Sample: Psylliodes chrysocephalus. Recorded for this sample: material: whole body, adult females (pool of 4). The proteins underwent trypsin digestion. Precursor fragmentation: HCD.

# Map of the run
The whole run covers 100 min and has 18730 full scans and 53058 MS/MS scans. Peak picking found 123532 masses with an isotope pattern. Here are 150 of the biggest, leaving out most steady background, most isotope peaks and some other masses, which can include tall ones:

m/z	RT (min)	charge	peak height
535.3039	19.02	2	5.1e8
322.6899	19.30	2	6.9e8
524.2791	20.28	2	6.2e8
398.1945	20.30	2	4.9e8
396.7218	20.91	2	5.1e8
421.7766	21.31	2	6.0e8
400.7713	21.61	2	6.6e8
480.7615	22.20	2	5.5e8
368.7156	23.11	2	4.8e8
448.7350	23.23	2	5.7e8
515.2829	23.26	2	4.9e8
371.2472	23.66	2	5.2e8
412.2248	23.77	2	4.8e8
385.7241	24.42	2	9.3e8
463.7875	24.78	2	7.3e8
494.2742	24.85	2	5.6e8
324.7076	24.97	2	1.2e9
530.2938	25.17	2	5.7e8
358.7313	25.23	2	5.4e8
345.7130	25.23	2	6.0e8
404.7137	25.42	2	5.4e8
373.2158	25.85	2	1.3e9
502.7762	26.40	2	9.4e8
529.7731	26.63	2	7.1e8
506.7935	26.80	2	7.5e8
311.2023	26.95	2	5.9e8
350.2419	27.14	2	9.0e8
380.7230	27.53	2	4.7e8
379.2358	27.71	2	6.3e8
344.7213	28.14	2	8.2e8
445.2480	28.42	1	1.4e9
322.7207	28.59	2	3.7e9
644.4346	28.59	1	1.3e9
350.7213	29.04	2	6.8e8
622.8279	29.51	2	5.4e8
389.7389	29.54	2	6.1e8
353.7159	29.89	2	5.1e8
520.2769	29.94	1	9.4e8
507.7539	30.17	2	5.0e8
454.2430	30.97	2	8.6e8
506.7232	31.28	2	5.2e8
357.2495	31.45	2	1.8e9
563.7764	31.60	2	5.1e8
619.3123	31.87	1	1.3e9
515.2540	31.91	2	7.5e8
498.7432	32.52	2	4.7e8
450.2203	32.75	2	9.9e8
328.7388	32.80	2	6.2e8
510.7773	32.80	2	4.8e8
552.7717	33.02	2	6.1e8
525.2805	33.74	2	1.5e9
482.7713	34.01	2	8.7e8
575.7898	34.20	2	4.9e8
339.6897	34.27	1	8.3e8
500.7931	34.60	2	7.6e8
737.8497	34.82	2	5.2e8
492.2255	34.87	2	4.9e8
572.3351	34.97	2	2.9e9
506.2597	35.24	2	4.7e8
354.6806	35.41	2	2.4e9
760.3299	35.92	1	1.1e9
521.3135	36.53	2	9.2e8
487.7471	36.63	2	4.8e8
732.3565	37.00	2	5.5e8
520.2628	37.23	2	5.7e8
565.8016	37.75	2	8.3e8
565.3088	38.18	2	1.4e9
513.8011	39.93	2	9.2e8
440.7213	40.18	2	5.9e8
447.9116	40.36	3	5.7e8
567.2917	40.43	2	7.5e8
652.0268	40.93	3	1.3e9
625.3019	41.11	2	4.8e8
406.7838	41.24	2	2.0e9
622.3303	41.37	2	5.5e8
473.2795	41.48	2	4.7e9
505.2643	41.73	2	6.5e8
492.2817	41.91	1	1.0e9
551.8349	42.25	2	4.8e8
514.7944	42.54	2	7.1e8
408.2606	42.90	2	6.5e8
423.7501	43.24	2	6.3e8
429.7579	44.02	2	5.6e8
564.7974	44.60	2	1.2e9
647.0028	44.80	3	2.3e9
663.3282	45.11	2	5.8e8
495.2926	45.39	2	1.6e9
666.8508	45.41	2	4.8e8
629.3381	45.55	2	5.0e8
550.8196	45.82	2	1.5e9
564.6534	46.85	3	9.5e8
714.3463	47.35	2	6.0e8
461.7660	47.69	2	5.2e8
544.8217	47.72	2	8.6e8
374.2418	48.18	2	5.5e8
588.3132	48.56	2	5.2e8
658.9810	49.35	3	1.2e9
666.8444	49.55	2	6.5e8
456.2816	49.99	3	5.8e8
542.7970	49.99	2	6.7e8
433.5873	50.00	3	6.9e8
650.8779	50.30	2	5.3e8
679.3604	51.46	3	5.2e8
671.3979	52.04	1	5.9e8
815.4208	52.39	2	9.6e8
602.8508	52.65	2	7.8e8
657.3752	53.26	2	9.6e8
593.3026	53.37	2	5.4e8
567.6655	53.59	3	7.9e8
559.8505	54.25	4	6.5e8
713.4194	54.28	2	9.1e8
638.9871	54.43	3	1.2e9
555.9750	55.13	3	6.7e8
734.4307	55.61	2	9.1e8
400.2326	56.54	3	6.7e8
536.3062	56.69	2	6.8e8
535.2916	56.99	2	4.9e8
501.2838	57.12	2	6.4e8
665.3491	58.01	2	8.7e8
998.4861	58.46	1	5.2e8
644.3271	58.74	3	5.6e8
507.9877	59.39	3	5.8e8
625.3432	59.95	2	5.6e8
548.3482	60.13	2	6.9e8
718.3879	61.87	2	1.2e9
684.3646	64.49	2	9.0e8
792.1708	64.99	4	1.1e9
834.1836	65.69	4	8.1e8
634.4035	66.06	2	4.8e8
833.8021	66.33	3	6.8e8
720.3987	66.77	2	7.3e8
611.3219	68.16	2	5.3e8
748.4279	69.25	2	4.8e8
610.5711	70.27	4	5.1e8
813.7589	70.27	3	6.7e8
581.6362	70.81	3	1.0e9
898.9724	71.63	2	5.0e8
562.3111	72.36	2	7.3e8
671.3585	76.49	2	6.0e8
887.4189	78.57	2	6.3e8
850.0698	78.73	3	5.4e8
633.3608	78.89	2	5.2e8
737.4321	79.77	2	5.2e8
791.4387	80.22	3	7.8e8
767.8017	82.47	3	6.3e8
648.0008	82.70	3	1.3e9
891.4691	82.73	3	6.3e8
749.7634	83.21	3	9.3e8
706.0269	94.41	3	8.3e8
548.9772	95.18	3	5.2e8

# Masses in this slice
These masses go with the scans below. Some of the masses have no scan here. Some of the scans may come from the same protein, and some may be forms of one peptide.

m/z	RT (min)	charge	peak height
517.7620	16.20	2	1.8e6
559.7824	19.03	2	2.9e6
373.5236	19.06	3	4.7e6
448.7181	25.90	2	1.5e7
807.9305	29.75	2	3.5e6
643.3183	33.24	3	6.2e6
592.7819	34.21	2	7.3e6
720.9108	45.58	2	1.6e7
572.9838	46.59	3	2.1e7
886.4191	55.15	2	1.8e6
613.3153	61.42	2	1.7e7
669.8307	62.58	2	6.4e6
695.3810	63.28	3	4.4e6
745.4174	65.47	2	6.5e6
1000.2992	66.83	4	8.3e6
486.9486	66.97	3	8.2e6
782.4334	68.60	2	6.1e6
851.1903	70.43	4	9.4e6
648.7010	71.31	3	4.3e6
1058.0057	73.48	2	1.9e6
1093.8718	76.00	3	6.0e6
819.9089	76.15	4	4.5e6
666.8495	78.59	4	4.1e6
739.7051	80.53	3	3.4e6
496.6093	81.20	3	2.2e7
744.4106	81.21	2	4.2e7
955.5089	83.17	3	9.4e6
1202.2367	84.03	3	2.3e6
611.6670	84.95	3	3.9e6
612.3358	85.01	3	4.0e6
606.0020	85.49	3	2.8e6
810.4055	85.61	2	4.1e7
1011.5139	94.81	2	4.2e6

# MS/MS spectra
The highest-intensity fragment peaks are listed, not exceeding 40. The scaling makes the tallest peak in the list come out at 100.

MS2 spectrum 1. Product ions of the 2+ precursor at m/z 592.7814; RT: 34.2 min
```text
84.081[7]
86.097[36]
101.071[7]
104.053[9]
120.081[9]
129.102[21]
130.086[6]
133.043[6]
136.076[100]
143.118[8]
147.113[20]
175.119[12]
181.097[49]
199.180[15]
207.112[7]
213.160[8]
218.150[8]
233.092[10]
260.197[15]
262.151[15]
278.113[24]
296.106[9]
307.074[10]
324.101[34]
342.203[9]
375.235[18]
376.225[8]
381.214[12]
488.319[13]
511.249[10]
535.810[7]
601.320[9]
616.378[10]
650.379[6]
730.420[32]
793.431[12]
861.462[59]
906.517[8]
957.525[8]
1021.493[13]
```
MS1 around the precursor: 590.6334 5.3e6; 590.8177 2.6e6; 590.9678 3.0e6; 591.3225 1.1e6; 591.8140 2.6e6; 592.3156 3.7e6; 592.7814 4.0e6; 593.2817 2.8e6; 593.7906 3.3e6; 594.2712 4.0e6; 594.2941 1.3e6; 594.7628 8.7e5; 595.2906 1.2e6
What each peak is:
175.12 y1 +R
262.15 y2 +S
375.24 y3 +L
488.32 y4 +I
616.38 y5 +Q
730.42 y6 +N
861.46 y7 +M
1021.49 y8 +C[+57.0215]
511.25 y8++
324.10 b2 +YC[+57.0215]
296.11 a2
86.10 imm L/I
101.07 imm Q
104.05 imm M
133.04 imm C(cam)
136.08 imm Y
Peptide call: YC[+57.0215]MNQILSR (very high)
Protein: DUF8206 domain-containing protein (PSYICH_LOCUS11019, A0A9P0CYN2)

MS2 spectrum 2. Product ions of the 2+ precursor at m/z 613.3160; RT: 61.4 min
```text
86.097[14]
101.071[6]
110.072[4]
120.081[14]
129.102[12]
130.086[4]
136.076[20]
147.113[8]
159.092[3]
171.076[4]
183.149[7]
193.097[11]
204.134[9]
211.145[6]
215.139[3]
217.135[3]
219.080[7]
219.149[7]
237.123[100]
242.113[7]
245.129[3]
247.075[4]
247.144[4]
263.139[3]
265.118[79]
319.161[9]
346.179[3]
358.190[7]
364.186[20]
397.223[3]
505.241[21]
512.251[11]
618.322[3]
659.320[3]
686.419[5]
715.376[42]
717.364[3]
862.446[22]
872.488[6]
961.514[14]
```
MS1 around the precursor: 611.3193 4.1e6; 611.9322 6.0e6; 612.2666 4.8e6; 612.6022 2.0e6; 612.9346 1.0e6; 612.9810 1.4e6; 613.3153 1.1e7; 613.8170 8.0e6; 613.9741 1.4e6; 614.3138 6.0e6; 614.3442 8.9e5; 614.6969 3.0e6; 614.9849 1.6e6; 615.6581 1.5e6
What each peak is:
147.11 y1 +K
204.13 y2 +G
319.16 y3 +D
505.24 y4 +W
618.32 y5 +I
715.38 y6 +P
358.19 y6++
862.45 y7 +F
961.51 y8 +V
265.12 b2 +TY
364.19 b3 +V
129.10 y1-H2O
130.09 y1-NH3
346.18 b3-H2O
237.12 a2
183.15 internal-PI-CO
211.15 internal-PI
217.14 internal-FP-CO
219.15 internal-VF-CO
245.13 internal-FP
247.14 internal-VF
263.14 internal-YV
397.22 internal-PIW
512.25 internal-PIWD
86.10 imm L/I
120.08 imm F
136.08 imm Y
159.09 imm W
Peptide call: TYVFPIWDGK (very high)
Protein: DUF8206 domain-containing protein (PSYICH_LOCUS11019, A0A9P0CYN2)

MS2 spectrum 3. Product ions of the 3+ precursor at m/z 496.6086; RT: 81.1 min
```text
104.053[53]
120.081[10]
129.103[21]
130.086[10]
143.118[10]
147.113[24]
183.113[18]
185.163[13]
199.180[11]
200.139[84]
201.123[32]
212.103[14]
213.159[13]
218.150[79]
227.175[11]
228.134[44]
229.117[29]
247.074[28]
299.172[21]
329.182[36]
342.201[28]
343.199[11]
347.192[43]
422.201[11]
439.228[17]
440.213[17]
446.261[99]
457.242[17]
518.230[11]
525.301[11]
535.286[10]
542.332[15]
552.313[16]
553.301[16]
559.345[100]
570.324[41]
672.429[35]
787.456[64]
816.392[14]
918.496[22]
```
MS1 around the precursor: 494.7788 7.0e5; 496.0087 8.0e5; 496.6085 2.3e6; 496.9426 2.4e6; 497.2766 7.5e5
What each peak is:
147.11 y1 +K
218.15 y2 +A
347.19 y3 +E
446.26 y4 +V
559.35 y5 +L
672.43 y6 +L
787.46 y7 +D
918.50 y8 +M
228.13 b2 +NL
299.17 b3 +A
457.24 b5 +TG
570.32 b6 +L
816.39 b8 +MD
129.10 y1-H2O
130.09 y1-NH3
201.12 y2-NH3
329.18 y3-H2O
439.23 b5-H2O
440.21 b5-NH3
552.31 b6-H2O
553.30 b6-NH3
200.14 a2
542.33 a6
185.16 internal-LV-CO
199.18 internal-LL-CO
213.16 internal-LV
227.18 internal-LL
229.12 internal-DL
247.07 internal-MD
342.20 internal-DLL
343.20 internal-LATG
104.05 imm M
Peptide call: NLATGLMDLLVEAK (very high)
Protein: RNA helicase (PSYICH_LOCUS380, A0A9P0CH53)

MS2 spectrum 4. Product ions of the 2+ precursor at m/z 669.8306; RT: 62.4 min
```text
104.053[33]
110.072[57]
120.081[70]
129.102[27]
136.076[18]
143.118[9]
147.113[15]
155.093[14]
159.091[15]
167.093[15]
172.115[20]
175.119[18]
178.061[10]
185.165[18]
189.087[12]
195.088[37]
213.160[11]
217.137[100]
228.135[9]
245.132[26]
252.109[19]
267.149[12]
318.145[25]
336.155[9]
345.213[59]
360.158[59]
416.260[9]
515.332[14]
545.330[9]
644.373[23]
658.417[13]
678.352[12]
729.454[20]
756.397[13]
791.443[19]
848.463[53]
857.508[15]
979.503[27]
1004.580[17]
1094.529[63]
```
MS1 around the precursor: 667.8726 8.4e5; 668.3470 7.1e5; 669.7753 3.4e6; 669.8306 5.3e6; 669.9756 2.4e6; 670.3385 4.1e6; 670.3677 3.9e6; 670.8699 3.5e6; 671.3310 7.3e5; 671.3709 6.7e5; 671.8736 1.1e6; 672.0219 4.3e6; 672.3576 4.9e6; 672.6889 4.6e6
What each peak is:
175.12 y1 +R
416.26 y3 +QI
515.33 y4 +V
644.37 y5 +E
791.44 y6 +F
848.46 y7 +G
979.50 y8 +M
1094.53 y9 +D
245.13 b2 +ML
360.16 b3 +D
217.14 a2
228.14 internal-VQ
104.05 imm M
120.08 imm F
Peptide call: MLDMGFEVQIR (very high)
Protein: RNA helicase (PSYICH_LOCUS380, A0A9P0CH53)
Likely also present: TSFFQALSIPTK, 2+, precursor 670.37. Ions: y1 147.11, b2 189.09, b3 336.16, y3 345.21, y5 545.33, y6 658.42, y7 729.45, y8 857.51, y9 1004.58

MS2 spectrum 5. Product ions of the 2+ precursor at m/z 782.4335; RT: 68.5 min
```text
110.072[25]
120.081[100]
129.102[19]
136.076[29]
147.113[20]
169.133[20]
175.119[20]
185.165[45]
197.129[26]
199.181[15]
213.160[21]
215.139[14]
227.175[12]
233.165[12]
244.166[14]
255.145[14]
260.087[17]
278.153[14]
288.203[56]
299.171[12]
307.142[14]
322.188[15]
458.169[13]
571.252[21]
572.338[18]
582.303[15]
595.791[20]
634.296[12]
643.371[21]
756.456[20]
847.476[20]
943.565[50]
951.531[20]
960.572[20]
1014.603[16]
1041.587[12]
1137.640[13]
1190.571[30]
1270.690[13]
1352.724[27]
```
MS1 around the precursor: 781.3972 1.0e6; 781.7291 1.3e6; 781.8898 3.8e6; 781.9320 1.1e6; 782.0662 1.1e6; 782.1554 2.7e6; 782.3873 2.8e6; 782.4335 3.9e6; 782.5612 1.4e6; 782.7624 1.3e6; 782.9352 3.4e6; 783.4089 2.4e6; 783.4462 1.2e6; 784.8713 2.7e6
What each peak is:
147.11 y1 +K
307.14 y2 +C[+57.0215]
847.48 y8
960.57 y9 +L
129.10 y1-H2O
278.15 a3
299.17 internal-NAI
120.08 imm F
Peptide call: FGTNAILGISLAVC[+57.0215]K (low)
Protein: Enolase (PSYICH_LOCUS12125, A0A9P0D6B8), if the peptide is right

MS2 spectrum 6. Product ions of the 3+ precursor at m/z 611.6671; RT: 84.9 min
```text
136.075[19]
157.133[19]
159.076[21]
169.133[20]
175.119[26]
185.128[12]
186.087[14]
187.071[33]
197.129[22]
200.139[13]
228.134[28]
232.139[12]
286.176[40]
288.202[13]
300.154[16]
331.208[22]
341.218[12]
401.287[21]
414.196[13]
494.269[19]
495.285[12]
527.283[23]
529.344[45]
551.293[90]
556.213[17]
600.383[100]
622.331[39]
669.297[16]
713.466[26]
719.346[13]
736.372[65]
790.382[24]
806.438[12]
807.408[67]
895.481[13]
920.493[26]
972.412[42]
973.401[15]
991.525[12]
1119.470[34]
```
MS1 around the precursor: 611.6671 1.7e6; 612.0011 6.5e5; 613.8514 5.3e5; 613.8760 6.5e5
What each peak is:
175.12 y1 +R
232.14 y2 +G
331.21 y3 +V
494.27 y4 +Y
551.29 y5 +G
622.33 y6 +A
736.37 y7 +N
807.41 y8 +A
920.49 y9 +I
991.53 y10 +A
187.07 b2 +DA
300.15 b3 +L
414.20 b4 +N
527.28 b5 +L
719.35 y7-NH3
790.38 y8-NH3
895.48 b9-H2O
159.08 a2
157.13 internal-AL-CO
185.13 internal-AL
186.09 internal-AN
200.14 internal-LN-CO
228.13 internal-LN
286.18 internal-TAI
341.22 internal-LNL
136.08 imm Y
Peptide call: DALNLLTTAIANAGYVGR (very high)
Protein: Enolase (PSYICH_LOCUS12125, A0A9P0D6B8)

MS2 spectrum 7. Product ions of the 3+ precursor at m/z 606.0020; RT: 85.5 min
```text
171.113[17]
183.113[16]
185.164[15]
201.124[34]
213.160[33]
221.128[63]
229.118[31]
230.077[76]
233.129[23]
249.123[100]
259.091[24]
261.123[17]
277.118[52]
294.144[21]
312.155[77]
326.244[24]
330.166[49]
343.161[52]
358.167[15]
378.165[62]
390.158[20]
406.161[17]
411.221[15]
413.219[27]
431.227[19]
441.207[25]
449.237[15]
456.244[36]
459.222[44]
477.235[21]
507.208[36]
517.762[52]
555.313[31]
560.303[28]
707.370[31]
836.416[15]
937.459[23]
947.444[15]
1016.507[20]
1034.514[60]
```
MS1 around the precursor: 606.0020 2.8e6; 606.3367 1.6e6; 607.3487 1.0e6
What each peak is:
560.30 y5
707.37 y6 +F
836.42 y7 +E
937.46 y8 +T
1034.51 y9 +P
517.76 y9++
230.08 b2 +DN
343.16 b3 +L
456.24 b4 +L
555.31 b5 +V
1016.51 y9-H2O
326.24 internal-LLV
378.17 internal-TEF
Peptide call: DNLLVLIPTEFGIQDK with an M+1 precursor (very high)
Protein: DUF8206 domain-containing protein (PSYICH_LOCUS11019, A0A9P0CYN2)

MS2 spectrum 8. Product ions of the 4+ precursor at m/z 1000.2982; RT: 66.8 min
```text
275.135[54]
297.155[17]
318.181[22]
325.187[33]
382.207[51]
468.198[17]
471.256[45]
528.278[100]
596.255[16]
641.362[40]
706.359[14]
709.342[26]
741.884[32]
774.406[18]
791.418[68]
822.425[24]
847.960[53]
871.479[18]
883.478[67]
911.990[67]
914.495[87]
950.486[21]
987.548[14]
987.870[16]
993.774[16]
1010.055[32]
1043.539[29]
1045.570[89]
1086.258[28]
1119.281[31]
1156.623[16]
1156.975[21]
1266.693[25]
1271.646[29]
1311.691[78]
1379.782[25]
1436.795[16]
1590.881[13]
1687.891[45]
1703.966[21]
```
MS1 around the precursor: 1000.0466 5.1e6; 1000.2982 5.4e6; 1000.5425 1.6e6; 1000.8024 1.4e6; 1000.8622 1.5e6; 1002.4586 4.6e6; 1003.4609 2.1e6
What each peak is:
706.36 y6
791.42 b14++
847.96 b15++ +L
883.48 b16++ +A
471.26 y4-NH3
1043.54 y18-NH3++
987.55 b18-NH3++
275.14 a3
297.16 internal-AQP
Peptide call: STNAINEARRIINQLAQPLTEITQLIHHNMSALER with an M+2 precursor (low); alternatively STNAINEARRIINQLAQPLTEITQLIHHN[+0.9840]MSALER with an M+1 precursor (very low)
A deamidated peptide is hard to tell from a heavier isotope of the unmodified one.
Protein: DUF8206 domain-containing protein (PSYICH_LOCUS11019, A0A9P0CYN2), if the peptide is right

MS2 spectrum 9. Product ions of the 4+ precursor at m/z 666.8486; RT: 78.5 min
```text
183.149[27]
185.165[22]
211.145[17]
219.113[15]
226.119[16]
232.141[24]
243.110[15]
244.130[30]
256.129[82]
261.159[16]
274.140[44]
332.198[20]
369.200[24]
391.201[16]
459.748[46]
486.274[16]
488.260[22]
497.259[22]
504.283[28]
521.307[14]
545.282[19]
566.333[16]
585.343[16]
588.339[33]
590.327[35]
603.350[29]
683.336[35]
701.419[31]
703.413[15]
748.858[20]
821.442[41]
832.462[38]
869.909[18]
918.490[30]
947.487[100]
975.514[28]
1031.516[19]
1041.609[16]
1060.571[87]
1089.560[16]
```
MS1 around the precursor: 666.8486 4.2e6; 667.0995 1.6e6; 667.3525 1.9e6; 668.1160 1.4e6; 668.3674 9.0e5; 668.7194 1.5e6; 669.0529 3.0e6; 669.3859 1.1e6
What each peak is:
232.14 y2 +GR
369.20 y3 +H
497.26 y4 +Q
821.44 y7 +PNI
918.49 y8 +P
459.75 y8++
975.51 y9 +G
488.26 y9++
1089.56 y10 +N
545.28 y10++
683.34 y12++ +FE
748.86 y13++ +M
869.91 y15++ +NQ
1031.52 y18++ +PIL
244.13 b3 +TAA
391.20 b4 +F
504.28 b5 +L
603.35 b6 +V
226.12 b3-H2O
486.27 b5-H2O
585.34 b6-H2O
183.15 internal-PI-CO
211.15 internal-PI
219.11 internal-AF
243.11 internal-NQ
261.16 internal-FL
332.20 internal-AFL
566.33 internal-PILNQ
Peptide call: TAAFLVPILNQMFENGPPNIQHGR (very high)
Protein: RNA helicase (PSYICH_LOCUS380, A0A9P0CH53)
Likely also present: SSVLDMLAQLEK, 2+, precursor 667.35. Ions: b3 274.14, y5 588.34, y6 701.42, y7 832.46, y8 947.49, y9 1060.57

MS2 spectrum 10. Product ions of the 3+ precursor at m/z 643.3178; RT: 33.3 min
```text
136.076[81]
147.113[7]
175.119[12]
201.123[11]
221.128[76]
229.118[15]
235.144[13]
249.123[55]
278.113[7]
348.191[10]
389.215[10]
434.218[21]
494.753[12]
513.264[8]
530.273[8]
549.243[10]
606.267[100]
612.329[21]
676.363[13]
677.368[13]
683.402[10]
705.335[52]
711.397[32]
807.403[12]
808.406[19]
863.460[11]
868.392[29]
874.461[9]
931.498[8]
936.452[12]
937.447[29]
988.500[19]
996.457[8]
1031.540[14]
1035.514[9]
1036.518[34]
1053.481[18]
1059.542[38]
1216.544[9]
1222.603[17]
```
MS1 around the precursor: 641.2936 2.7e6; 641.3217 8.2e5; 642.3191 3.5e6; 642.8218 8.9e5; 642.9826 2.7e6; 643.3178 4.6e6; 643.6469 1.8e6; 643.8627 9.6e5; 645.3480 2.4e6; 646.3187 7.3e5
What each peak is:
175.12 y1 +R
434.22 y3 +QM
549.24 y4 +D
606.27 y5 +G
705.34 y6 +V
868.39 y7 +Y
996.46 y9 +GA
1053.48 y10 +G
1216.54 y11 +Y
513.26 b4
612.33 b5 +V
711.40 b6 +V
874.46 b7 +Y
988.50 b9 +GG
494.75 b9++
1059.54 b10 +A
530.27 b10++
1222.60 b11 +Y
683.40 a6
1031.54 a10
278.11 internal-YGG
136.08 imm Y
Peptide call: VRPC[+57.0215]VVYGGAYVGDQMR with an M+1 precursor (very high)
Protein: RNA helicase (PSYICH_LOCUS380, A0A9P0CH53)

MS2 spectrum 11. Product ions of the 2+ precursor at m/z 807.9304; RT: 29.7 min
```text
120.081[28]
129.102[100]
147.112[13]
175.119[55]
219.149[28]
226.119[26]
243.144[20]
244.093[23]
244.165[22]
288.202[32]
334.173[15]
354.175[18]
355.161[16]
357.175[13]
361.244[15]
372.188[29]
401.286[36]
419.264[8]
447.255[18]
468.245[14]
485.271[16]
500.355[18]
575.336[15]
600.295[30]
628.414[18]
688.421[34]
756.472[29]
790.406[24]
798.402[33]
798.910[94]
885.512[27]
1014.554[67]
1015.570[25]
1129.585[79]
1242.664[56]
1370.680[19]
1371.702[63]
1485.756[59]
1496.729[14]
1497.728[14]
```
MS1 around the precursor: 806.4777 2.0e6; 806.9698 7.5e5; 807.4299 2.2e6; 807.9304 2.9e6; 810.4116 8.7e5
What each peak is:
175.12 y1 +R
288.20 y2 +L
401.29 y3 +I
500.36 y4 +V
628.41 y5 +Q
756.47 y6 +Q
885.51 y7 +E
1014.55 y8 +E
1129.59 y9 +D
1242.66 y10 +L
1371.70 y11 +E
1485.76 y12 +N
243.14 b2 +KN
372.19 b3 +E
485.27 b4 +L
600.30 b5 +D
226.12 b2-NH3
354.18 b3-H2O
355.16 b3-NH3
468.25 b4-NH3
798.91 precursor-NH3++
244.09 internal-NE
357.18 internal-NEL
Peptide call: KNELDEEQQVILR with an M+1 precursor (very high)
Protein: DUF8206 domain-containing protein (PSYICH_LOCUS11019, A0A9P0CYN2)

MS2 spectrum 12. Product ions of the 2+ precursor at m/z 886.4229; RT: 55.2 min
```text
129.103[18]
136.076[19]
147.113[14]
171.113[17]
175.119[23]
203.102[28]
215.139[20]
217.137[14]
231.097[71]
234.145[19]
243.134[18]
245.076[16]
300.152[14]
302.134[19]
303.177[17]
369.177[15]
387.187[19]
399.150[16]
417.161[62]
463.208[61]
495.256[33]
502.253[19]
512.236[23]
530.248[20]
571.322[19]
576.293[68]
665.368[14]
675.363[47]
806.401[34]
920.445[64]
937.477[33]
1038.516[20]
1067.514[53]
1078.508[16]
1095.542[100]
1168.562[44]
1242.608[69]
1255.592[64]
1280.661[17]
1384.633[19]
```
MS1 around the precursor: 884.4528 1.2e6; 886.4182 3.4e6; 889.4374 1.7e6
What each peak is:
147.11 y1 +K
234.15 y2 +S
495.26 y4 +NF
665.37 y6 +GI
937.48 y9 +GNT
1038.52 y10 +T
1095.54 y11 +G
1242.61 y12 +F
231.10 b2 +TE
302.13 b3 +A
417.16 b4 +D
530.25 b5 +L
129.10 y1-H2O
920.45 y9-NH3
1078.51 y11-NH3
399.15 b4-H2O
512.24 b5-H2O
203.10 a2
502.25 a5
Peptide call: TEADLFGTGNTGINFSK (high)
Protein: RNA helicase (PSYICH_LOCUS380, A0A9P0CH53)
Likely also present: LGTDESTFNMVLC[+57.0215]QR, 2+, precursor 885.91. Ions: b2 171.11, y1 175.12, y2 303.18, b4 387.19, y3 463.21, y4 576.29, y5 675.36, y6 806.40, y8 1067.51, y9 1168.56, y10 1255.59, y11 1384.63

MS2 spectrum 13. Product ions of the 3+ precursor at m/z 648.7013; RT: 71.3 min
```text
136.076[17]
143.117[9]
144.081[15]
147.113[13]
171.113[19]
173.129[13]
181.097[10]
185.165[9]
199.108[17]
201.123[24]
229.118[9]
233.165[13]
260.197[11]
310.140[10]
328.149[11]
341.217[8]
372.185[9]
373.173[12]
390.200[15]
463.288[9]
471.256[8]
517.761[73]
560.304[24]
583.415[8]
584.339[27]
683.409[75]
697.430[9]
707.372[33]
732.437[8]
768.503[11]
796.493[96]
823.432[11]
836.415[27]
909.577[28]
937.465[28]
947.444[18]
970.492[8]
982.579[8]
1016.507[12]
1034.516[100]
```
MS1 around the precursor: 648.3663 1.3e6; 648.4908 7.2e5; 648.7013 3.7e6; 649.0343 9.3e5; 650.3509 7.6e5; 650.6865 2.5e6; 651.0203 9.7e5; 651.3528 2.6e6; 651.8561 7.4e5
What each peak is:
147.11 y1 +K
390.20 y3 +QD
560.30 y5 +GI
707.37 y6 +F
836.42 y7 +E
937.47 y8 +T
1034.52 y9 +P
517.76 y9++
471.26 b4
584.34 b5 +L
683.41 b6 +V
796.49 b7 +L
909.58 b8 +I
372.19 y3-H2O
373.17 y3-NH3
1016.51 y9-H2O
768.50 a7
143.12 internal-GI-CO
171.11 internal-GI
181.10 internal-PT-H2O
199.11 internal-PT
310.14 internal-PTE-H2O
328.15 internal-PTE
341.22 internal-NLL
Peptide call: KDNLLVLIPTEFGIQDK with an M+1 precursor (very high)
Protein: DUF8206 domain-containing protein (PSYICH_LOCUS11019, A0A9P0CYN2)

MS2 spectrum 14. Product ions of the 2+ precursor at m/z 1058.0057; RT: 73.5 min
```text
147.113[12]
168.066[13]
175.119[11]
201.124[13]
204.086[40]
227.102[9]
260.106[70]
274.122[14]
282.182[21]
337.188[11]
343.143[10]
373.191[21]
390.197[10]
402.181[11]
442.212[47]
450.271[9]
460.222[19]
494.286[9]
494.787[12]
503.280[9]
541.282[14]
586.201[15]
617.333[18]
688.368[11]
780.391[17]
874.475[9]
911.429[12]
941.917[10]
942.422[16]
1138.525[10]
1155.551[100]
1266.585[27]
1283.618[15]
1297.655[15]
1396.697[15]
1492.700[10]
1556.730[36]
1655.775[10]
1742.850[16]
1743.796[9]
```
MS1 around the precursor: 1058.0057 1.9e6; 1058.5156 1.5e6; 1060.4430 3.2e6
What each peak is:
147.11 y1 +K
390.20 y3 +NE
503.28 y4 +L
617.33 y5 +N
780.39 y6 +Y
911.43 y7 +M
1155.55 y9 +PF
1283.62 y10 +Q
1396.70 y11 +L
1556.73 y12 +C[+57.0215]
1655.78 y13 +V
1742.85 y14 +S
260.11 b2 +VC[+57.0215]
373.19 b3 +I
460.22 b4 +S
1138.53 y9-NH3
1266.59 y10-NH3
442.21 b4-H2O
541.28 b5-H2O
201.12 internal-IS
274.12 internal-C[+57.0215]I
402.18 internal-C[+57.0215]LQ
Peptide call: VC[+57.0215]ISVC[+57.0215]LQPFMYNLNEK (very high)
Protein: MSP domain-containing protein (PSYICH_LOCUS10002, A0A9P0CZW1)

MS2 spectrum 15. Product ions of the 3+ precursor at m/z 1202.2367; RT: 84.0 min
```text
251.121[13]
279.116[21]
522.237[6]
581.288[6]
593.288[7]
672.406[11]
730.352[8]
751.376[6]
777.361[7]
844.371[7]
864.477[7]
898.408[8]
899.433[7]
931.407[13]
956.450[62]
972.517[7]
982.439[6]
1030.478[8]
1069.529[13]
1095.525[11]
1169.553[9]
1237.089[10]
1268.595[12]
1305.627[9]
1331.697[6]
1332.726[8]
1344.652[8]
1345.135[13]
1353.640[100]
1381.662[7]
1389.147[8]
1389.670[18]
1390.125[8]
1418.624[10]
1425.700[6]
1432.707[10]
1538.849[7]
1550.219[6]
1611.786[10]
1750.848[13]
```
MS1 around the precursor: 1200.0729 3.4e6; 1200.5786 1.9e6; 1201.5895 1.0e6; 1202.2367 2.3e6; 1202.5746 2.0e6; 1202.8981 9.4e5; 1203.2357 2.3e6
What each peak is:
593.29 y5
730.35 y6 +H
956.45 y8 +PE
1069.53 y9 +I
1425.70 y12 +NEI
1611.79 y13 +W
1353.64 y23++
1389.15 y24++ +A
279.12 b2 +FM
898.41 b8
1344.65 y23-H2O++
1345.14 y23-NH3++
251.12 a2
Peptide call: FMVQSAYAPPGEVNMEQIWNEIIPEHLMDSK with an M+1 precursor (high)
Protein: MSP domain-containing protein (PSYICH_LOCUS10002, A0A9P0CZW1)

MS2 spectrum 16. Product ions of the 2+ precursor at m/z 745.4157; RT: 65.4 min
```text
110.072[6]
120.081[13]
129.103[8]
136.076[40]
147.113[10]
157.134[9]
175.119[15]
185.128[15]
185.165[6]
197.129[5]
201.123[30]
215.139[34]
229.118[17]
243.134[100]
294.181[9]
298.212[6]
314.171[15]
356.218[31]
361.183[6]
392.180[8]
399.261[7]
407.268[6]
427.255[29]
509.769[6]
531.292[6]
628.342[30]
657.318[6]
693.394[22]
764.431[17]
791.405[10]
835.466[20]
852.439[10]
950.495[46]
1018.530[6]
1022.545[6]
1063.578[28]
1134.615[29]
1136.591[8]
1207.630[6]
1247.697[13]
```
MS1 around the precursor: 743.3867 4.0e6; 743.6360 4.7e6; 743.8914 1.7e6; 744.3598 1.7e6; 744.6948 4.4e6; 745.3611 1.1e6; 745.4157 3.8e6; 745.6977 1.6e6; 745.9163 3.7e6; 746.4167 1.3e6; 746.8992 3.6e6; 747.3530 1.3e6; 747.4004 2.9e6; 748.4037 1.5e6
What each peak is:
147.11 y1 +K
294.18 y2 +F
407.27 y3 +L
693.39 y6 +GTQ
764.43 y7 +A
835.47 y8 +A
950.50 y9 +D
1063.58 y10 +I
1134.62 y11 +A
1247.70 y12 +I
243.13 b2 +IE
356.22 b3 +I
427.26 b4 +A
129.10 y1-H2O
215.14 a2
399.26 a4
157.13 internal-IA-CO
185.13 internal-IA
201.12 internal-ID-CO
229.12 internal-ID
298.21 internal-IAI
314.17 internal-EIA
120.08 imm F
Peptide call: IEIAIDAAGTQLFK (very high)
Protein: Enolase (PSYICH_LOCUS12125, A0A9P0D6B8)

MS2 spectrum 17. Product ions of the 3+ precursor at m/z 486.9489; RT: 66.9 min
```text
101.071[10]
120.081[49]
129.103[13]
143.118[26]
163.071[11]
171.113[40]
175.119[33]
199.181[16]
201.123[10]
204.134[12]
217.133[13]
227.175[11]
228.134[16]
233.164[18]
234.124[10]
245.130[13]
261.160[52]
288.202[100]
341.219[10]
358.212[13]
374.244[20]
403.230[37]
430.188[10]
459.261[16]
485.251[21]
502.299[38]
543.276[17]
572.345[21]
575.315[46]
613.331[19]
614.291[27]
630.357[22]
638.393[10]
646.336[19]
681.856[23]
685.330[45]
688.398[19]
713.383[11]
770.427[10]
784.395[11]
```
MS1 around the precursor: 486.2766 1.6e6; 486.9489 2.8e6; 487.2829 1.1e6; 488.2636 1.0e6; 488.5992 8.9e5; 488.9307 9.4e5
What each peak is:
204.13 y2 +GK
575.32 y7
688.40 y8 +L
430.19 b4
543.28 b5 +I
129.10 y1-H2O
Peptide call: SDINILLLGGTGVGK with an M+2 precursor (moderate)
Protein: DUF8206 domain-containing protein (PSYICH_LOCUS11019, A0A9P0CYN2), if the peptide is right

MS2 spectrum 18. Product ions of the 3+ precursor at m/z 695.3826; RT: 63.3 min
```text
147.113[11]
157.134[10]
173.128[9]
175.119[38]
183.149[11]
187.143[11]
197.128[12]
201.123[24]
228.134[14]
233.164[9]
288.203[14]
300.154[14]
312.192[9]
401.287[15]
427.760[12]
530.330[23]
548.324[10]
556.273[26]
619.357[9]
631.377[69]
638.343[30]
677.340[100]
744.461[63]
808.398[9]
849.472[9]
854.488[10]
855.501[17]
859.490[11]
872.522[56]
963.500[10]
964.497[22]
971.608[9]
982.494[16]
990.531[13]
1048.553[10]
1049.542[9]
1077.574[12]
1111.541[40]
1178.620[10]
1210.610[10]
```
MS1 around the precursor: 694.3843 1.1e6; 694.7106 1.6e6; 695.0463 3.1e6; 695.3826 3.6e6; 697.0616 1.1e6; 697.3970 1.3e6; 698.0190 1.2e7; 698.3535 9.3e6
What each peak is:
175.12 y1 +R
288.20 y2 +I
401.29 y3 +L
530.33 y4 +E
631.38 y5 +T
744.46 y6 +L
872.52 y7 +Q
197.13 b2 +VP
548.32 b5 +THI
619.36 b6 +A
982.49 b9 +SFE
1111.54 b10 +E
556.27 b10++
1210.61 b11 +V
855.50 y7-NH3
427.76 y7-H2O++
964.50 b9-H2O
228.13 internal-VQ
Peptide call: VPTHIASFEEVQLTELIR with an M+2 precursor (very high)
Protein: RNA helicase (PSYICH_LOCUS380, A0A9P0CH53)

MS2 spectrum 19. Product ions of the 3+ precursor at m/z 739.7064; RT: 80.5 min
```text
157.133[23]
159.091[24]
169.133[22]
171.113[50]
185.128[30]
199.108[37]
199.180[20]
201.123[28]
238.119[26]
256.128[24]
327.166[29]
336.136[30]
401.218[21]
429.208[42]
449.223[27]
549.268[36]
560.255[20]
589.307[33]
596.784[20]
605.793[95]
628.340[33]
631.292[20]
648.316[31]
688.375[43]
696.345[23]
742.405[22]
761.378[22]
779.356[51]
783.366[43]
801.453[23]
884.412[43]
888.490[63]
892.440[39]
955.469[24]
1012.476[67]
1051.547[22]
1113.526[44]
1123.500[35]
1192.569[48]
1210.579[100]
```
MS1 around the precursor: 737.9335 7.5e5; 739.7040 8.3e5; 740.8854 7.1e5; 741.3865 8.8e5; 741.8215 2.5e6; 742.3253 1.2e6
What each peak is:
549.27 y5
696.35 y6 +F
783.37 y7 +S
884.41 y8 +T
955.47 y9 +A
1012.48 y10 +G
1113.53 y11 +T
1210.58 y12 +P
605.79 y12++
185.13 b2 +LA
648.32 b6
779.36 b7 +M
892.44 b8 +I
1192.57 y12-H2O
596.78 y12-H2O++
631.29 b6-NH3
157.13 a2
171.11 internal-PT-CO
199.11 internal-PT
238.12 internal-PTG-H2O
256.13 internal-PTG
327.17 internal-PTGA
336.14 internal-GFM
449.22 internal-GFMI
Peptide call: LAMQGFMILPTGATSFAEAMK with an M+2 precursor (very high)
Protein: Enolase (PSYICH_LOCUS12125, A0A9P0D6B8)

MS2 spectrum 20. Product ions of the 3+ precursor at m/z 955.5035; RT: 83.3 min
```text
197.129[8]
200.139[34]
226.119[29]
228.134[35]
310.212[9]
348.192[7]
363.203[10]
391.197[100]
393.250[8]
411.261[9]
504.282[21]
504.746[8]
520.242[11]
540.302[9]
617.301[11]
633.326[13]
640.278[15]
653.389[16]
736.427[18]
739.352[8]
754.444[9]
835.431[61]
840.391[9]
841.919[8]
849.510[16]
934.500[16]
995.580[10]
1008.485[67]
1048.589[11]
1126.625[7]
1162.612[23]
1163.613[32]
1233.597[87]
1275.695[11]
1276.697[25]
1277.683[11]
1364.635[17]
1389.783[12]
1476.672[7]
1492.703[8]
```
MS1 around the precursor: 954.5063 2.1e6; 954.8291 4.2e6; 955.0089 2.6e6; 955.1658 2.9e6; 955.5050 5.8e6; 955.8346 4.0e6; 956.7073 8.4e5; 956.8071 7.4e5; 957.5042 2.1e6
What each peak is:
640.28 y5
739.35 y6 +V
840.39 y7 +T
1008.49 y9 +PA
504.75 y9++
1233.60 y11 +PQ
617.30 y11++
1364.64 y12 +M
1492.70 y13 +Q
228.13 b2 +NL
391.20 b3 +Y
504.28 b4 +I
200.14 a2
363.20 a3
197.13 internal-PV
226.12 internal-PQ
310.21 internal-IPV
411.26 internal-PVIT
653.39 internal-PVITLE
Peptide call: NLYIPVITLETIQMPQPATVC[+57.0215]TTMK with an M+2 precursor (high)
Protein: DUF8206 domain-containing protein (PSYICH_LOCUS11019, A0A9P0CYN2)

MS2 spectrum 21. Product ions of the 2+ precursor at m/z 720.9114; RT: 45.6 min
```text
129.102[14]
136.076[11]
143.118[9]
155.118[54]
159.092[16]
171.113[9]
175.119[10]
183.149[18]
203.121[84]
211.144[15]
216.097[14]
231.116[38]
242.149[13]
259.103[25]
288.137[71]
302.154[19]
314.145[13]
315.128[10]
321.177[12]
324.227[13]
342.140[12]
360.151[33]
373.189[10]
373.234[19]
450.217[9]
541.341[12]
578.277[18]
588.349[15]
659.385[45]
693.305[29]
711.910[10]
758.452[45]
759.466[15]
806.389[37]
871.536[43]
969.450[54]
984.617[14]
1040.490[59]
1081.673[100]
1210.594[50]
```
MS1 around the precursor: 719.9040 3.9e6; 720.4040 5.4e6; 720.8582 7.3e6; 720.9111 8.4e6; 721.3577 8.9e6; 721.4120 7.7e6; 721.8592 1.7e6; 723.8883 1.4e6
What each peak is:
175.12 y1 +R
588.35 y6
659.39 y7 +A
758.45 y8 +V
871.54 y9 +L
984.62 y10 +I
1081.67 y11 +P
541.34 y11++
259.10 b3 +SGN
360.15 b4 +T
342.14 b4-H2O
711.91 precursor-H2O++
242.15 internal-AVA
324.23 internal-PIL
Peptide call: SGNTPILVATAVAAR (very high)
Protein: RNA helicase (PSYICH_LOCUS380, A0A9P0CH53)
Likely also present: VMGLAYLDQESSK, 2+, precursor 720.86. Ions: b2 231.12, b3 288.14, y3 321.18, y4 450.22, y5 578.28, y6 693.31, y7 806.39, y8 969.45, y9 1040.49, y11 1210.59

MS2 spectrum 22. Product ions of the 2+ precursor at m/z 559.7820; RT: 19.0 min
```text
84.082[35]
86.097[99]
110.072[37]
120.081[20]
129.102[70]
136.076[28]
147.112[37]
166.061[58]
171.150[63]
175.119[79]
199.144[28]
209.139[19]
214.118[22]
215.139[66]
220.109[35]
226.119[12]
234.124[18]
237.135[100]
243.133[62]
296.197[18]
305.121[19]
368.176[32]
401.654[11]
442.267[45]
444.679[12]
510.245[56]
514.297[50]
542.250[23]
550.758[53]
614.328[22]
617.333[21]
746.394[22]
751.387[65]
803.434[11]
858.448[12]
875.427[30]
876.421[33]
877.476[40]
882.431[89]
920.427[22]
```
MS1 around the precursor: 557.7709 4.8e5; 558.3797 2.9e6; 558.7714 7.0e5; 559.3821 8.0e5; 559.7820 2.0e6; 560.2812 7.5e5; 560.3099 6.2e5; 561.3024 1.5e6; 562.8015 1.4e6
What each peak is:
175.12 y1 +R
614.33 y4 +IYY
751.39 y5 +H
882.43 y6 +M
510.25 y7++ +H
237.14 b2 +VH
368.18 b3 +M
209.14 a2
86.10 imm L/I
110.07 imm H
136.08 imm Y
Peptide call: VHMHIYYR (high)
Protein: DUF8206 domain-containing protein (PSYICH_LOCUS11019, A0A9P0CYN2)

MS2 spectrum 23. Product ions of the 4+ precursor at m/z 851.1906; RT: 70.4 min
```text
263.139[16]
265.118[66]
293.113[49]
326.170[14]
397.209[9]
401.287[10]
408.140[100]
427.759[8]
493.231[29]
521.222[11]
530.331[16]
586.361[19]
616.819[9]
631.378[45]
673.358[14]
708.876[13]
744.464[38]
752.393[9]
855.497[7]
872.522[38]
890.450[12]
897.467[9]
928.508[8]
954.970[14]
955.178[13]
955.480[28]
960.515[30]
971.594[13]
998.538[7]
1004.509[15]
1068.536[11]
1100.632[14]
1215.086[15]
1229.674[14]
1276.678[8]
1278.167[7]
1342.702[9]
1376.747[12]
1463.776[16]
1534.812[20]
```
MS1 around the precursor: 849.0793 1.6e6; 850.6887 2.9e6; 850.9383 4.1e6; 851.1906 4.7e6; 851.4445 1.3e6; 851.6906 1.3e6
What each peak is:
401.29 y3 +LIR
530.33 y4 +E
631.38 y5 +T
744.46 y6 +L
872.52 y7 +Q
971.59 y8 +V
1100.63 y9 +E
1229.67 y10 +E
1376.75 y11 +F
1463.78 y12 +S
1534.81 y13 +A
960.52 y26+++
293.11 b2 +YE
408.14 b3 +D
521.22 b4 +I
1215.09 b22++
855.50 y7-NH3
427.76 y7-H2O++
265.12 a2
493.23 a4
326.17 internal-DIP
397.21 internal-PVEA
Peptide call: YEDIPVEATGDKVPTHIASFEEVQLTELIR with an M+2 precursor (high)
Protein: RNA helicase (PSYICH_LOCUS380, A0A9P0CH53)

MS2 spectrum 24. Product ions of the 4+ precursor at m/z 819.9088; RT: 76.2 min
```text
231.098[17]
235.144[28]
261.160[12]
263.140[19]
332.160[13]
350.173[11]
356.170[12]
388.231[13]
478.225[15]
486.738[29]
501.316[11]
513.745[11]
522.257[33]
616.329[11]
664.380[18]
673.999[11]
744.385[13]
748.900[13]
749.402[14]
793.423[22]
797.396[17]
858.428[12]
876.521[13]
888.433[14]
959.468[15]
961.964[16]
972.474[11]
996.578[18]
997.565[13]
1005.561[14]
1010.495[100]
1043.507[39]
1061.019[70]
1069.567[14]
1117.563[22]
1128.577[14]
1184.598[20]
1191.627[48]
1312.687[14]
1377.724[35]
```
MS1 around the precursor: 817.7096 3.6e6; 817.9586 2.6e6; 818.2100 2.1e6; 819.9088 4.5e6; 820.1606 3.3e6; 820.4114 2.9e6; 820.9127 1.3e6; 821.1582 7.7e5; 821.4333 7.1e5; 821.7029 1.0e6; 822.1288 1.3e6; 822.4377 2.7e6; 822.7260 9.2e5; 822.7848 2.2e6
What each peak is:
388.23 y3 +VNR
501.32 y4 +L
664.38 y5 +Y
793.42 y6 +E
1069.57 y8 +YI
1184.60 y9 +D
1312.69 y10 +K
888.43 y14++
961.96 y15++ +F
1010.50 y16++ +P
674.00 y16+++
1061.02 y17++ +T
1117.56 y18++ +I
356.17 b3 +FAH
616.33 b5 +FL
744.39 b6 +Q
858.43 b7 +N
972.47 b8 +N
486.74 b8++
1043.51 b9 +A
522.26 b9++
478.23 b8-NH3++
513.75 b9-NH3++
261.16 internal-FL
Peptide call: FAHFLQNNAITPFNDAYKDYIEYLVNR (very high)
Protein: DUF8206 domain-containing protein (PSYICH_LOCUS11019, A0A9P0CYN2)
Likely also present: YVSVGEEGFLDLLAK, 2+, precursor 820.43. Ions: b2 263.14, b3 350.17, y8 876.52, y9 1005.56, y11 1191.63, y13 1377.72

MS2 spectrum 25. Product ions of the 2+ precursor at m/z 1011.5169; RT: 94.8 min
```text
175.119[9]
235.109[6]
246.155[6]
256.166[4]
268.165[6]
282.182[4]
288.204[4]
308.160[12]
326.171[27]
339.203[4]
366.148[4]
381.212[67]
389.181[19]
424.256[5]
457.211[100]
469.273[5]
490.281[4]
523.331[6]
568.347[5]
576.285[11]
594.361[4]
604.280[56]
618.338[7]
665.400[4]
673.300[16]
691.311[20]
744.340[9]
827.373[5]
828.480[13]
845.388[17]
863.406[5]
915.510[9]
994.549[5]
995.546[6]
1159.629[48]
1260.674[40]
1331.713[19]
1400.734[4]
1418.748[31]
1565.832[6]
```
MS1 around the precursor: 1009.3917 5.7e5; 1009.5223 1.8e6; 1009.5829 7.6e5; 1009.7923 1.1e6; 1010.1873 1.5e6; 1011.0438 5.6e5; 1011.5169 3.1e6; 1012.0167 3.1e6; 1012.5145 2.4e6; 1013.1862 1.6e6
What each peak is:
175.12 y1 +R
246.16 y2 +A
490.28 y4 +ML
618.34 y5 +Q
828.48 y7 +PI
915.51 y8 +S
1159.63 y10 +FP
1260.67 y11 +T
1331.71 y12 +A
1418.75 y13 +S
326.17 b3 +[-17.0265]-QTL
457.21 b4 +M
604.28 b5 +F
691.31 b6 +S
863.41 b8 +AT
994.55 y9-H2O
1400.73 y13-H2O
308.16 b3-H2O
673.30 b6-H2O
744.34 b7-H2O
845.39 b8-H2O
576.29 a5
235.11 internal-FS
339.20 internal-PIQ
366.15 internal-MFS
995.55 y9-H2O isotope
Peptide call: [-17.0265]-QTLMFSATFPSPIQMLAR (very high)
Protein: RNA helicase (PSYICH_LOCUS380, A0A9P0CH53)

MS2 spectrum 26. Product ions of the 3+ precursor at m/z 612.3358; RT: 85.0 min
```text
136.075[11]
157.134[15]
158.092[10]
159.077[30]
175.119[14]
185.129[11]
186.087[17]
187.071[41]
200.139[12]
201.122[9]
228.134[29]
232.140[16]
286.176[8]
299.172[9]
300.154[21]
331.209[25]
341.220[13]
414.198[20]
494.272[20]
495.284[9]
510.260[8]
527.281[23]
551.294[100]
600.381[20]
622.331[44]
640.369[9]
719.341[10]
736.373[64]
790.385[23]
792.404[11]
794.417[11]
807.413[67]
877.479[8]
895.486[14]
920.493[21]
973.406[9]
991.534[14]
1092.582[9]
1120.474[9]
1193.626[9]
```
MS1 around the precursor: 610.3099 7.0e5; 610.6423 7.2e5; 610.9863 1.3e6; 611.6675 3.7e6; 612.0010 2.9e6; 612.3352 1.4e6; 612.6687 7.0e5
What each peak is:
175.12 y1 +R
232.14 y2 +G
331.21 y3 +V
494.27 y4 +Y
551.29 y5 +G
622.33 y6 +A
736.37 y7 +N
807.41 y8 +A
920.49 y9 +I
991.53 y10 +A
1092.58 y11 +T
1193.63 y12 +T
187.07 b2 +DA
300.15 b3 +L
414.20 b4 +N
527.28 b5 +L
640.37 b6 +L
158.09 y1-NH3
719.34 y7-NH3
790.39 y8-NH3
510.26 b5-NH3
895.49 b9-H2O
159.08 a2
157.13 internal-AL-CO
185.13 internal-AL
186.09 internal-AN
200.14 internal-LN-CO
228.13 internal-LN
286.18 internal-TAI
299.17 internal-ALN
341.22 internal-LNL
136.08 imm Y
Peptide call: DALNLLTTAIANAGYVGR with an M+2 precursor (very high)
Protein: Enolase (PSYICH_LOCUS12125, A0A9P0D6B8)

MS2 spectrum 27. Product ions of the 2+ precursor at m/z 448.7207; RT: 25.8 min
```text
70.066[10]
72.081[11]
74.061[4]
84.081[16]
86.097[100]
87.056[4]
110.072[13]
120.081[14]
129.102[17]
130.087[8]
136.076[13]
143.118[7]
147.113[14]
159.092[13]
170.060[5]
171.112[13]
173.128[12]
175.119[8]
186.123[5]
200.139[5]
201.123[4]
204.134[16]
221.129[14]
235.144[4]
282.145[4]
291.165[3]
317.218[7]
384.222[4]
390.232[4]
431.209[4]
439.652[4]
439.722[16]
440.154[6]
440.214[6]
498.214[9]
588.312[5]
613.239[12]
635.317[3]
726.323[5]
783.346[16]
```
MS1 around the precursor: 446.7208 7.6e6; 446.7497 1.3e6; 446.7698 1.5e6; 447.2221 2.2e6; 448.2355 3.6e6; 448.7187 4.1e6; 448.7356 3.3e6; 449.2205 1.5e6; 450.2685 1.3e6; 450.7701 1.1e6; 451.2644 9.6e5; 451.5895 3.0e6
What each peak is:
175.12 y1 +R
498.21 y3 +YC[+57.0215]
613.24 y4 +D
726.32 y5 +L
783.35 y6 +G
171.11 b2 +IG
143.12 a2
86.10 imm L/I
136.08 imm Y
Peptide call: IGLDYC[+57.0215]R (very high)
Protein: RNA helicase (PSYICH_LOCUS380, A0A9P0CH53)

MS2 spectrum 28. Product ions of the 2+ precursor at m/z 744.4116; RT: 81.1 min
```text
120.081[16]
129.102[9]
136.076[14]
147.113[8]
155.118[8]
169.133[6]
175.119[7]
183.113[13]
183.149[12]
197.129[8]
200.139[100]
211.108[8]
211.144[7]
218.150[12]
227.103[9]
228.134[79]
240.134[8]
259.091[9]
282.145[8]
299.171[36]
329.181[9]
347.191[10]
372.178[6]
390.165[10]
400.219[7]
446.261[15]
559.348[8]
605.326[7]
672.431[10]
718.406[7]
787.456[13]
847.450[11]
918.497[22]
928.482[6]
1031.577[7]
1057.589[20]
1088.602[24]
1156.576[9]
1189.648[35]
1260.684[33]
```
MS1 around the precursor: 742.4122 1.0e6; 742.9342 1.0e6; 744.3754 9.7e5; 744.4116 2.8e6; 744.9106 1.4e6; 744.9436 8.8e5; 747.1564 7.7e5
The same neutral mass as scan 3, in a different charge state and at about the same time. Shared peaks include that scan's y1, y2, y3, y4, y5, y6, y7 and y8.
What each peak is:
147.11 y1 +K
218.15 y2 +A
347.19 y3 +E
446.26 y4 +V
559.35 y5 +L
672.43 y6 +L
787.46 y7 +D
918.50 y8 +M
1031.58 y9 +L
1088.60 y10 +G
1189.65 y11 +T
1260.68 y12 +A
228.13 b2 +NL
299.17 b3 +A
400.22 b4 +T
129.10 y1-H2O
329.18 y3-H2O
211.11 b2-NH3
282.15 b3-NH3
200.14 a2
Peptide call: NLATGLMDLLVEAK (very high)
Protein: RNA helicase (PSYICH_LOCUS380, A0A9P0CH53)

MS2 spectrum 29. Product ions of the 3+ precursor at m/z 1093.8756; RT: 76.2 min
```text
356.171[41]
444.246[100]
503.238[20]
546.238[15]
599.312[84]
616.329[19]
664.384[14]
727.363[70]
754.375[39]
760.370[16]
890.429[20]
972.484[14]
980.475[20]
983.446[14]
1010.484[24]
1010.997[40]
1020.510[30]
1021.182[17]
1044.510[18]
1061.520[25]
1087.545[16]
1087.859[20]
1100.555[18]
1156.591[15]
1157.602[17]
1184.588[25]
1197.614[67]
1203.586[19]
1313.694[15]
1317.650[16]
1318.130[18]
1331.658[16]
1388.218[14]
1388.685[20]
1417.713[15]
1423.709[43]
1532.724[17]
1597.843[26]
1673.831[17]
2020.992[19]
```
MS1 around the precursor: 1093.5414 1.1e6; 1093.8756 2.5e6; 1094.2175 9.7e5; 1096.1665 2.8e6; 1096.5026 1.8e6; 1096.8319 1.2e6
What each peak is:
664.38 y5
1184.59 y9
2020.99 y16
1011.00 y16++
1061.52 y17++ +T
1331.66 y22++
1388.22 y23++ +L
1020.51 y25+++ +HF
356.17 b3 +FAH
503.24 b4 +F
616.33 b5 +L
972.48 b8 +QNN
1156.59 b10 +AI
983.45 b17++
727.36 b6-NH3
1087.55 precursor-NH3+++
1157.60 b10 isotope
Peptide call: FAHFLQNNAITPFN[+0.9840]DAYKDYIEYLVNR with an M+2 precursor (high); alternatively TITESLDIADYLNDKYPEPPLYPADPEAK with an M+1 precursor (very low); alternatively FAHFLQNNAITPFNDAYKDYIEYLVNR with an M+3 precursor (very low)
Protein: DUF8206 domain-containing protein (PSYICH_LOCUS11019, A0A9P0CYN2)

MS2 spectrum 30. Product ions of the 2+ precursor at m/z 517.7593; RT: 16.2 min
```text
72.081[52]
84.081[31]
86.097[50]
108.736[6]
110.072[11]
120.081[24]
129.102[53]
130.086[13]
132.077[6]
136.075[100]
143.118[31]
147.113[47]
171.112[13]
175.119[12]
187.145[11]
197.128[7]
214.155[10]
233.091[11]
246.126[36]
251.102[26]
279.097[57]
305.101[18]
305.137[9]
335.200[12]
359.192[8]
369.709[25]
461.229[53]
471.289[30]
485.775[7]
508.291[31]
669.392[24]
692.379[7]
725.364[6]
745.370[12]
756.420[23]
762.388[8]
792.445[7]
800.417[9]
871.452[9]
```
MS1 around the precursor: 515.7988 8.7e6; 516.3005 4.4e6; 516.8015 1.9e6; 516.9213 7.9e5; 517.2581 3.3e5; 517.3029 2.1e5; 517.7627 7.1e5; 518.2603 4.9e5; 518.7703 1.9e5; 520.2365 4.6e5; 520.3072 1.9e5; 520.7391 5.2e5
What each peak is:
147.11 y1 +K
471.29 y4 +PVQ
669.39 y6 +PT
335.20 y6++
756.42 y7 +S
871.45 y8 +D
279.10 b2 +YD
129.10 y1-H2O
130.09 y1-NH3
369.71 y7-H2O++
251.10 a2
197.13 internal-PV
72.08 imm V
84.08 imm K-NH3
136.08 imm Y
Peptide call: YDSPTPVQK (very high)
Protein: RNA helicase (PSYICH_LOCUS380, A0A9P0CH53)

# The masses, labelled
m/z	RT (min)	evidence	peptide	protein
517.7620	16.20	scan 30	YDSPTPVQK	RNA helicase (A0A9P0CH53)
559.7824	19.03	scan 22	VHMHIYYR	DUF8206 domain-containing protein (A0A9P0CYN2)
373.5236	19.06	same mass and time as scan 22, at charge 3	VHMHIYYR	DUF8206 domain-containing protein (A0A9P0CYN2)
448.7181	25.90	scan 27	IGLDYC[+57.0215]R	RNA helicase (A0A9P0CH53)
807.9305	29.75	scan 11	KNELDEEQQVILR with an M+1 precursor	DUF8206 domain-containing protein (A0A9P0CYN2)
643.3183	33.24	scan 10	VRPC[+57.0215]VVYGGAYVGDQMR with an M+1 precursor	RNA helicase (A0A9P0CH53)
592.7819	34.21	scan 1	YC[+57.0215]MNQILSR	DUF8206 domain-containing protein (A0A9P0CYN2)
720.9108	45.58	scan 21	SGNTPILVATAVAAR	RNA helicase (A0A9P0CH53)
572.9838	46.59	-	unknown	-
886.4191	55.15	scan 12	TEADLFGTGNTGINFSK	RNA helicase (A0A9P0CH53)
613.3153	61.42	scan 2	TYVFPIWDGK	DUF8206 domain-containing protein (A0A9P0CYN2)
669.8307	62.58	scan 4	MLDMGFEVQIR	RNA helicase (A0A9P0CH53)
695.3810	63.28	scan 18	VPTHIASFEEVQLTELIR with an M+2 precursor	RNA helicase (A0A9P0CH53)
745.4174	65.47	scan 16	IEIAIDAAGTQLFK	Enolase (A0A9P0D6B8)
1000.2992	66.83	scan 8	STNAINEARRIINQLAQPLTEITQLIHHNMSALER with an M+2 precursor (only a guess)	DUF8206 domain-containing protein (A0A9P0CYN2), if the peptide is right
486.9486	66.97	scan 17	SDINILLLGGTGVGK with an M+2 precursor (uncertain)	DUF8206 domain-containing protein (A0A9P0CYN2), if the peptide is right
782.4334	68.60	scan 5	FGTNAILGISLAVC[+57.0215]K (only a guess)	Enolase (A0A9P0D6B8), if the peptide is right
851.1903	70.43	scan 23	YEDIPVEATGDKVPTHIASFEEVQLTELIR with an M+2 precursor	RNA helicase (A0A9P0CH53)
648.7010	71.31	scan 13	KDNLLVLIPTEFGIQDK with an M+1 precursor	DUF8206 domain-containing protein (A0A9P0CYN2)
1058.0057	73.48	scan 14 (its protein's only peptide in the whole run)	VC[+57.0215]ISVC[+57.0215]LQPFMYNLNEK	MSP domain-containing protein (A0A9P0CZW1) (rests on one peptide)
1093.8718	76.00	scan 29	FAHFLQNNAITPFN[+0.9840]DAYKDYIEYLVNR with an M+2 precursor	DUF8206 domain-containing protein (A0A9P0CYN2)
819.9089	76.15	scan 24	FAHFLQNNAITPFNDAYKDYIEYLVNR	DUF8206 domain-containing protein (A0A9P0CYN2)
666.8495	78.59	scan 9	TAAFLVPILNQMFENGPPNIQHGR	RNA helicase (A0A9P0CH53)
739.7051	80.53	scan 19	LAMQGFMILPTGATSFAEAMK with an M+2 precursor	Enolase (A0A9P0D6B8)
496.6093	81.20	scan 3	NLATGLMDLLVEAK	RNA helicase (A0A9P0CH53)
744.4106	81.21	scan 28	NLATGLMDLLVEAK	RNA helicase (A0A9P0CH53)
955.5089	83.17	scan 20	NLYIPVITLETIQMPQPATVC[+57.0215]TTMK with an M+2 precursor	DUF8206 domain-containing protein (A0A9P0CYN2)
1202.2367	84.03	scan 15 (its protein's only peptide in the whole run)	FMVQSAYAPPGEVNMEQIWNEIIPEHLMDSK with an M+1 precursor	MSP domain-containing protein (A0A9P0CZW1) (rests on one peptide)
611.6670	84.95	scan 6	DALNLLTTAIANAGYVGR	Enolase (A0A9P0D6B8)
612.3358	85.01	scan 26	DALNLLTTAIANAGYVGR with an M+2 precursor	Enolase (A0A9P0D6B8)
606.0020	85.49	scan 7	DNLLVLIPTEFGIQDK with an M+1 precursor	DUF8206 domain-containing protein (A0A9P0CYN2)
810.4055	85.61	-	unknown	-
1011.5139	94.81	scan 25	[-17.0265]-QTLMFSATFPSPIQMLAR	RNA helicase (A0A9P0CH53)

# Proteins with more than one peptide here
- Scans 1, 2, 7, 11, 13, 20, 22, 24 and 29: 8 peptides of DUF8206 domain-containing protein (PSYICH_LOCUS11019, A0A9P0CYN2). These scans cover residues 64-80, 110-119, 176-184, 350-374, 433-440, 478-490 and 495-521 of its 916 residues. Scans 8 and 17 may belong here too.
- Scans 3, 4, 9, 10, 12, 18, 21, 23, 25, 27, 28 and 30: 11 peptides of RNA helicase (PSYICH_LOCUS380, A0A9P0CH53). These scans cover residues 211-257, 265-273, 296-319, 354-370, 395-401, 411-421, 436-453, 553-567 and 615-628 of its 735 residues.
- Scans 6, 16, 19 and 26: 3 peptides of Enolase (PSYICH_LOCUS12125, A0A9P0D6B8). These scans cover residues 173-193 and 230-261 of its 441 residues. Scan 5 may belong here too.
- Scans 14 and 15: 2 peptides of MSP domain-containing protein (PSYICH_LOCUS10002, A0A9P0CZW1). These scans cover residues 68-84 and 89-119 of its 213 residues.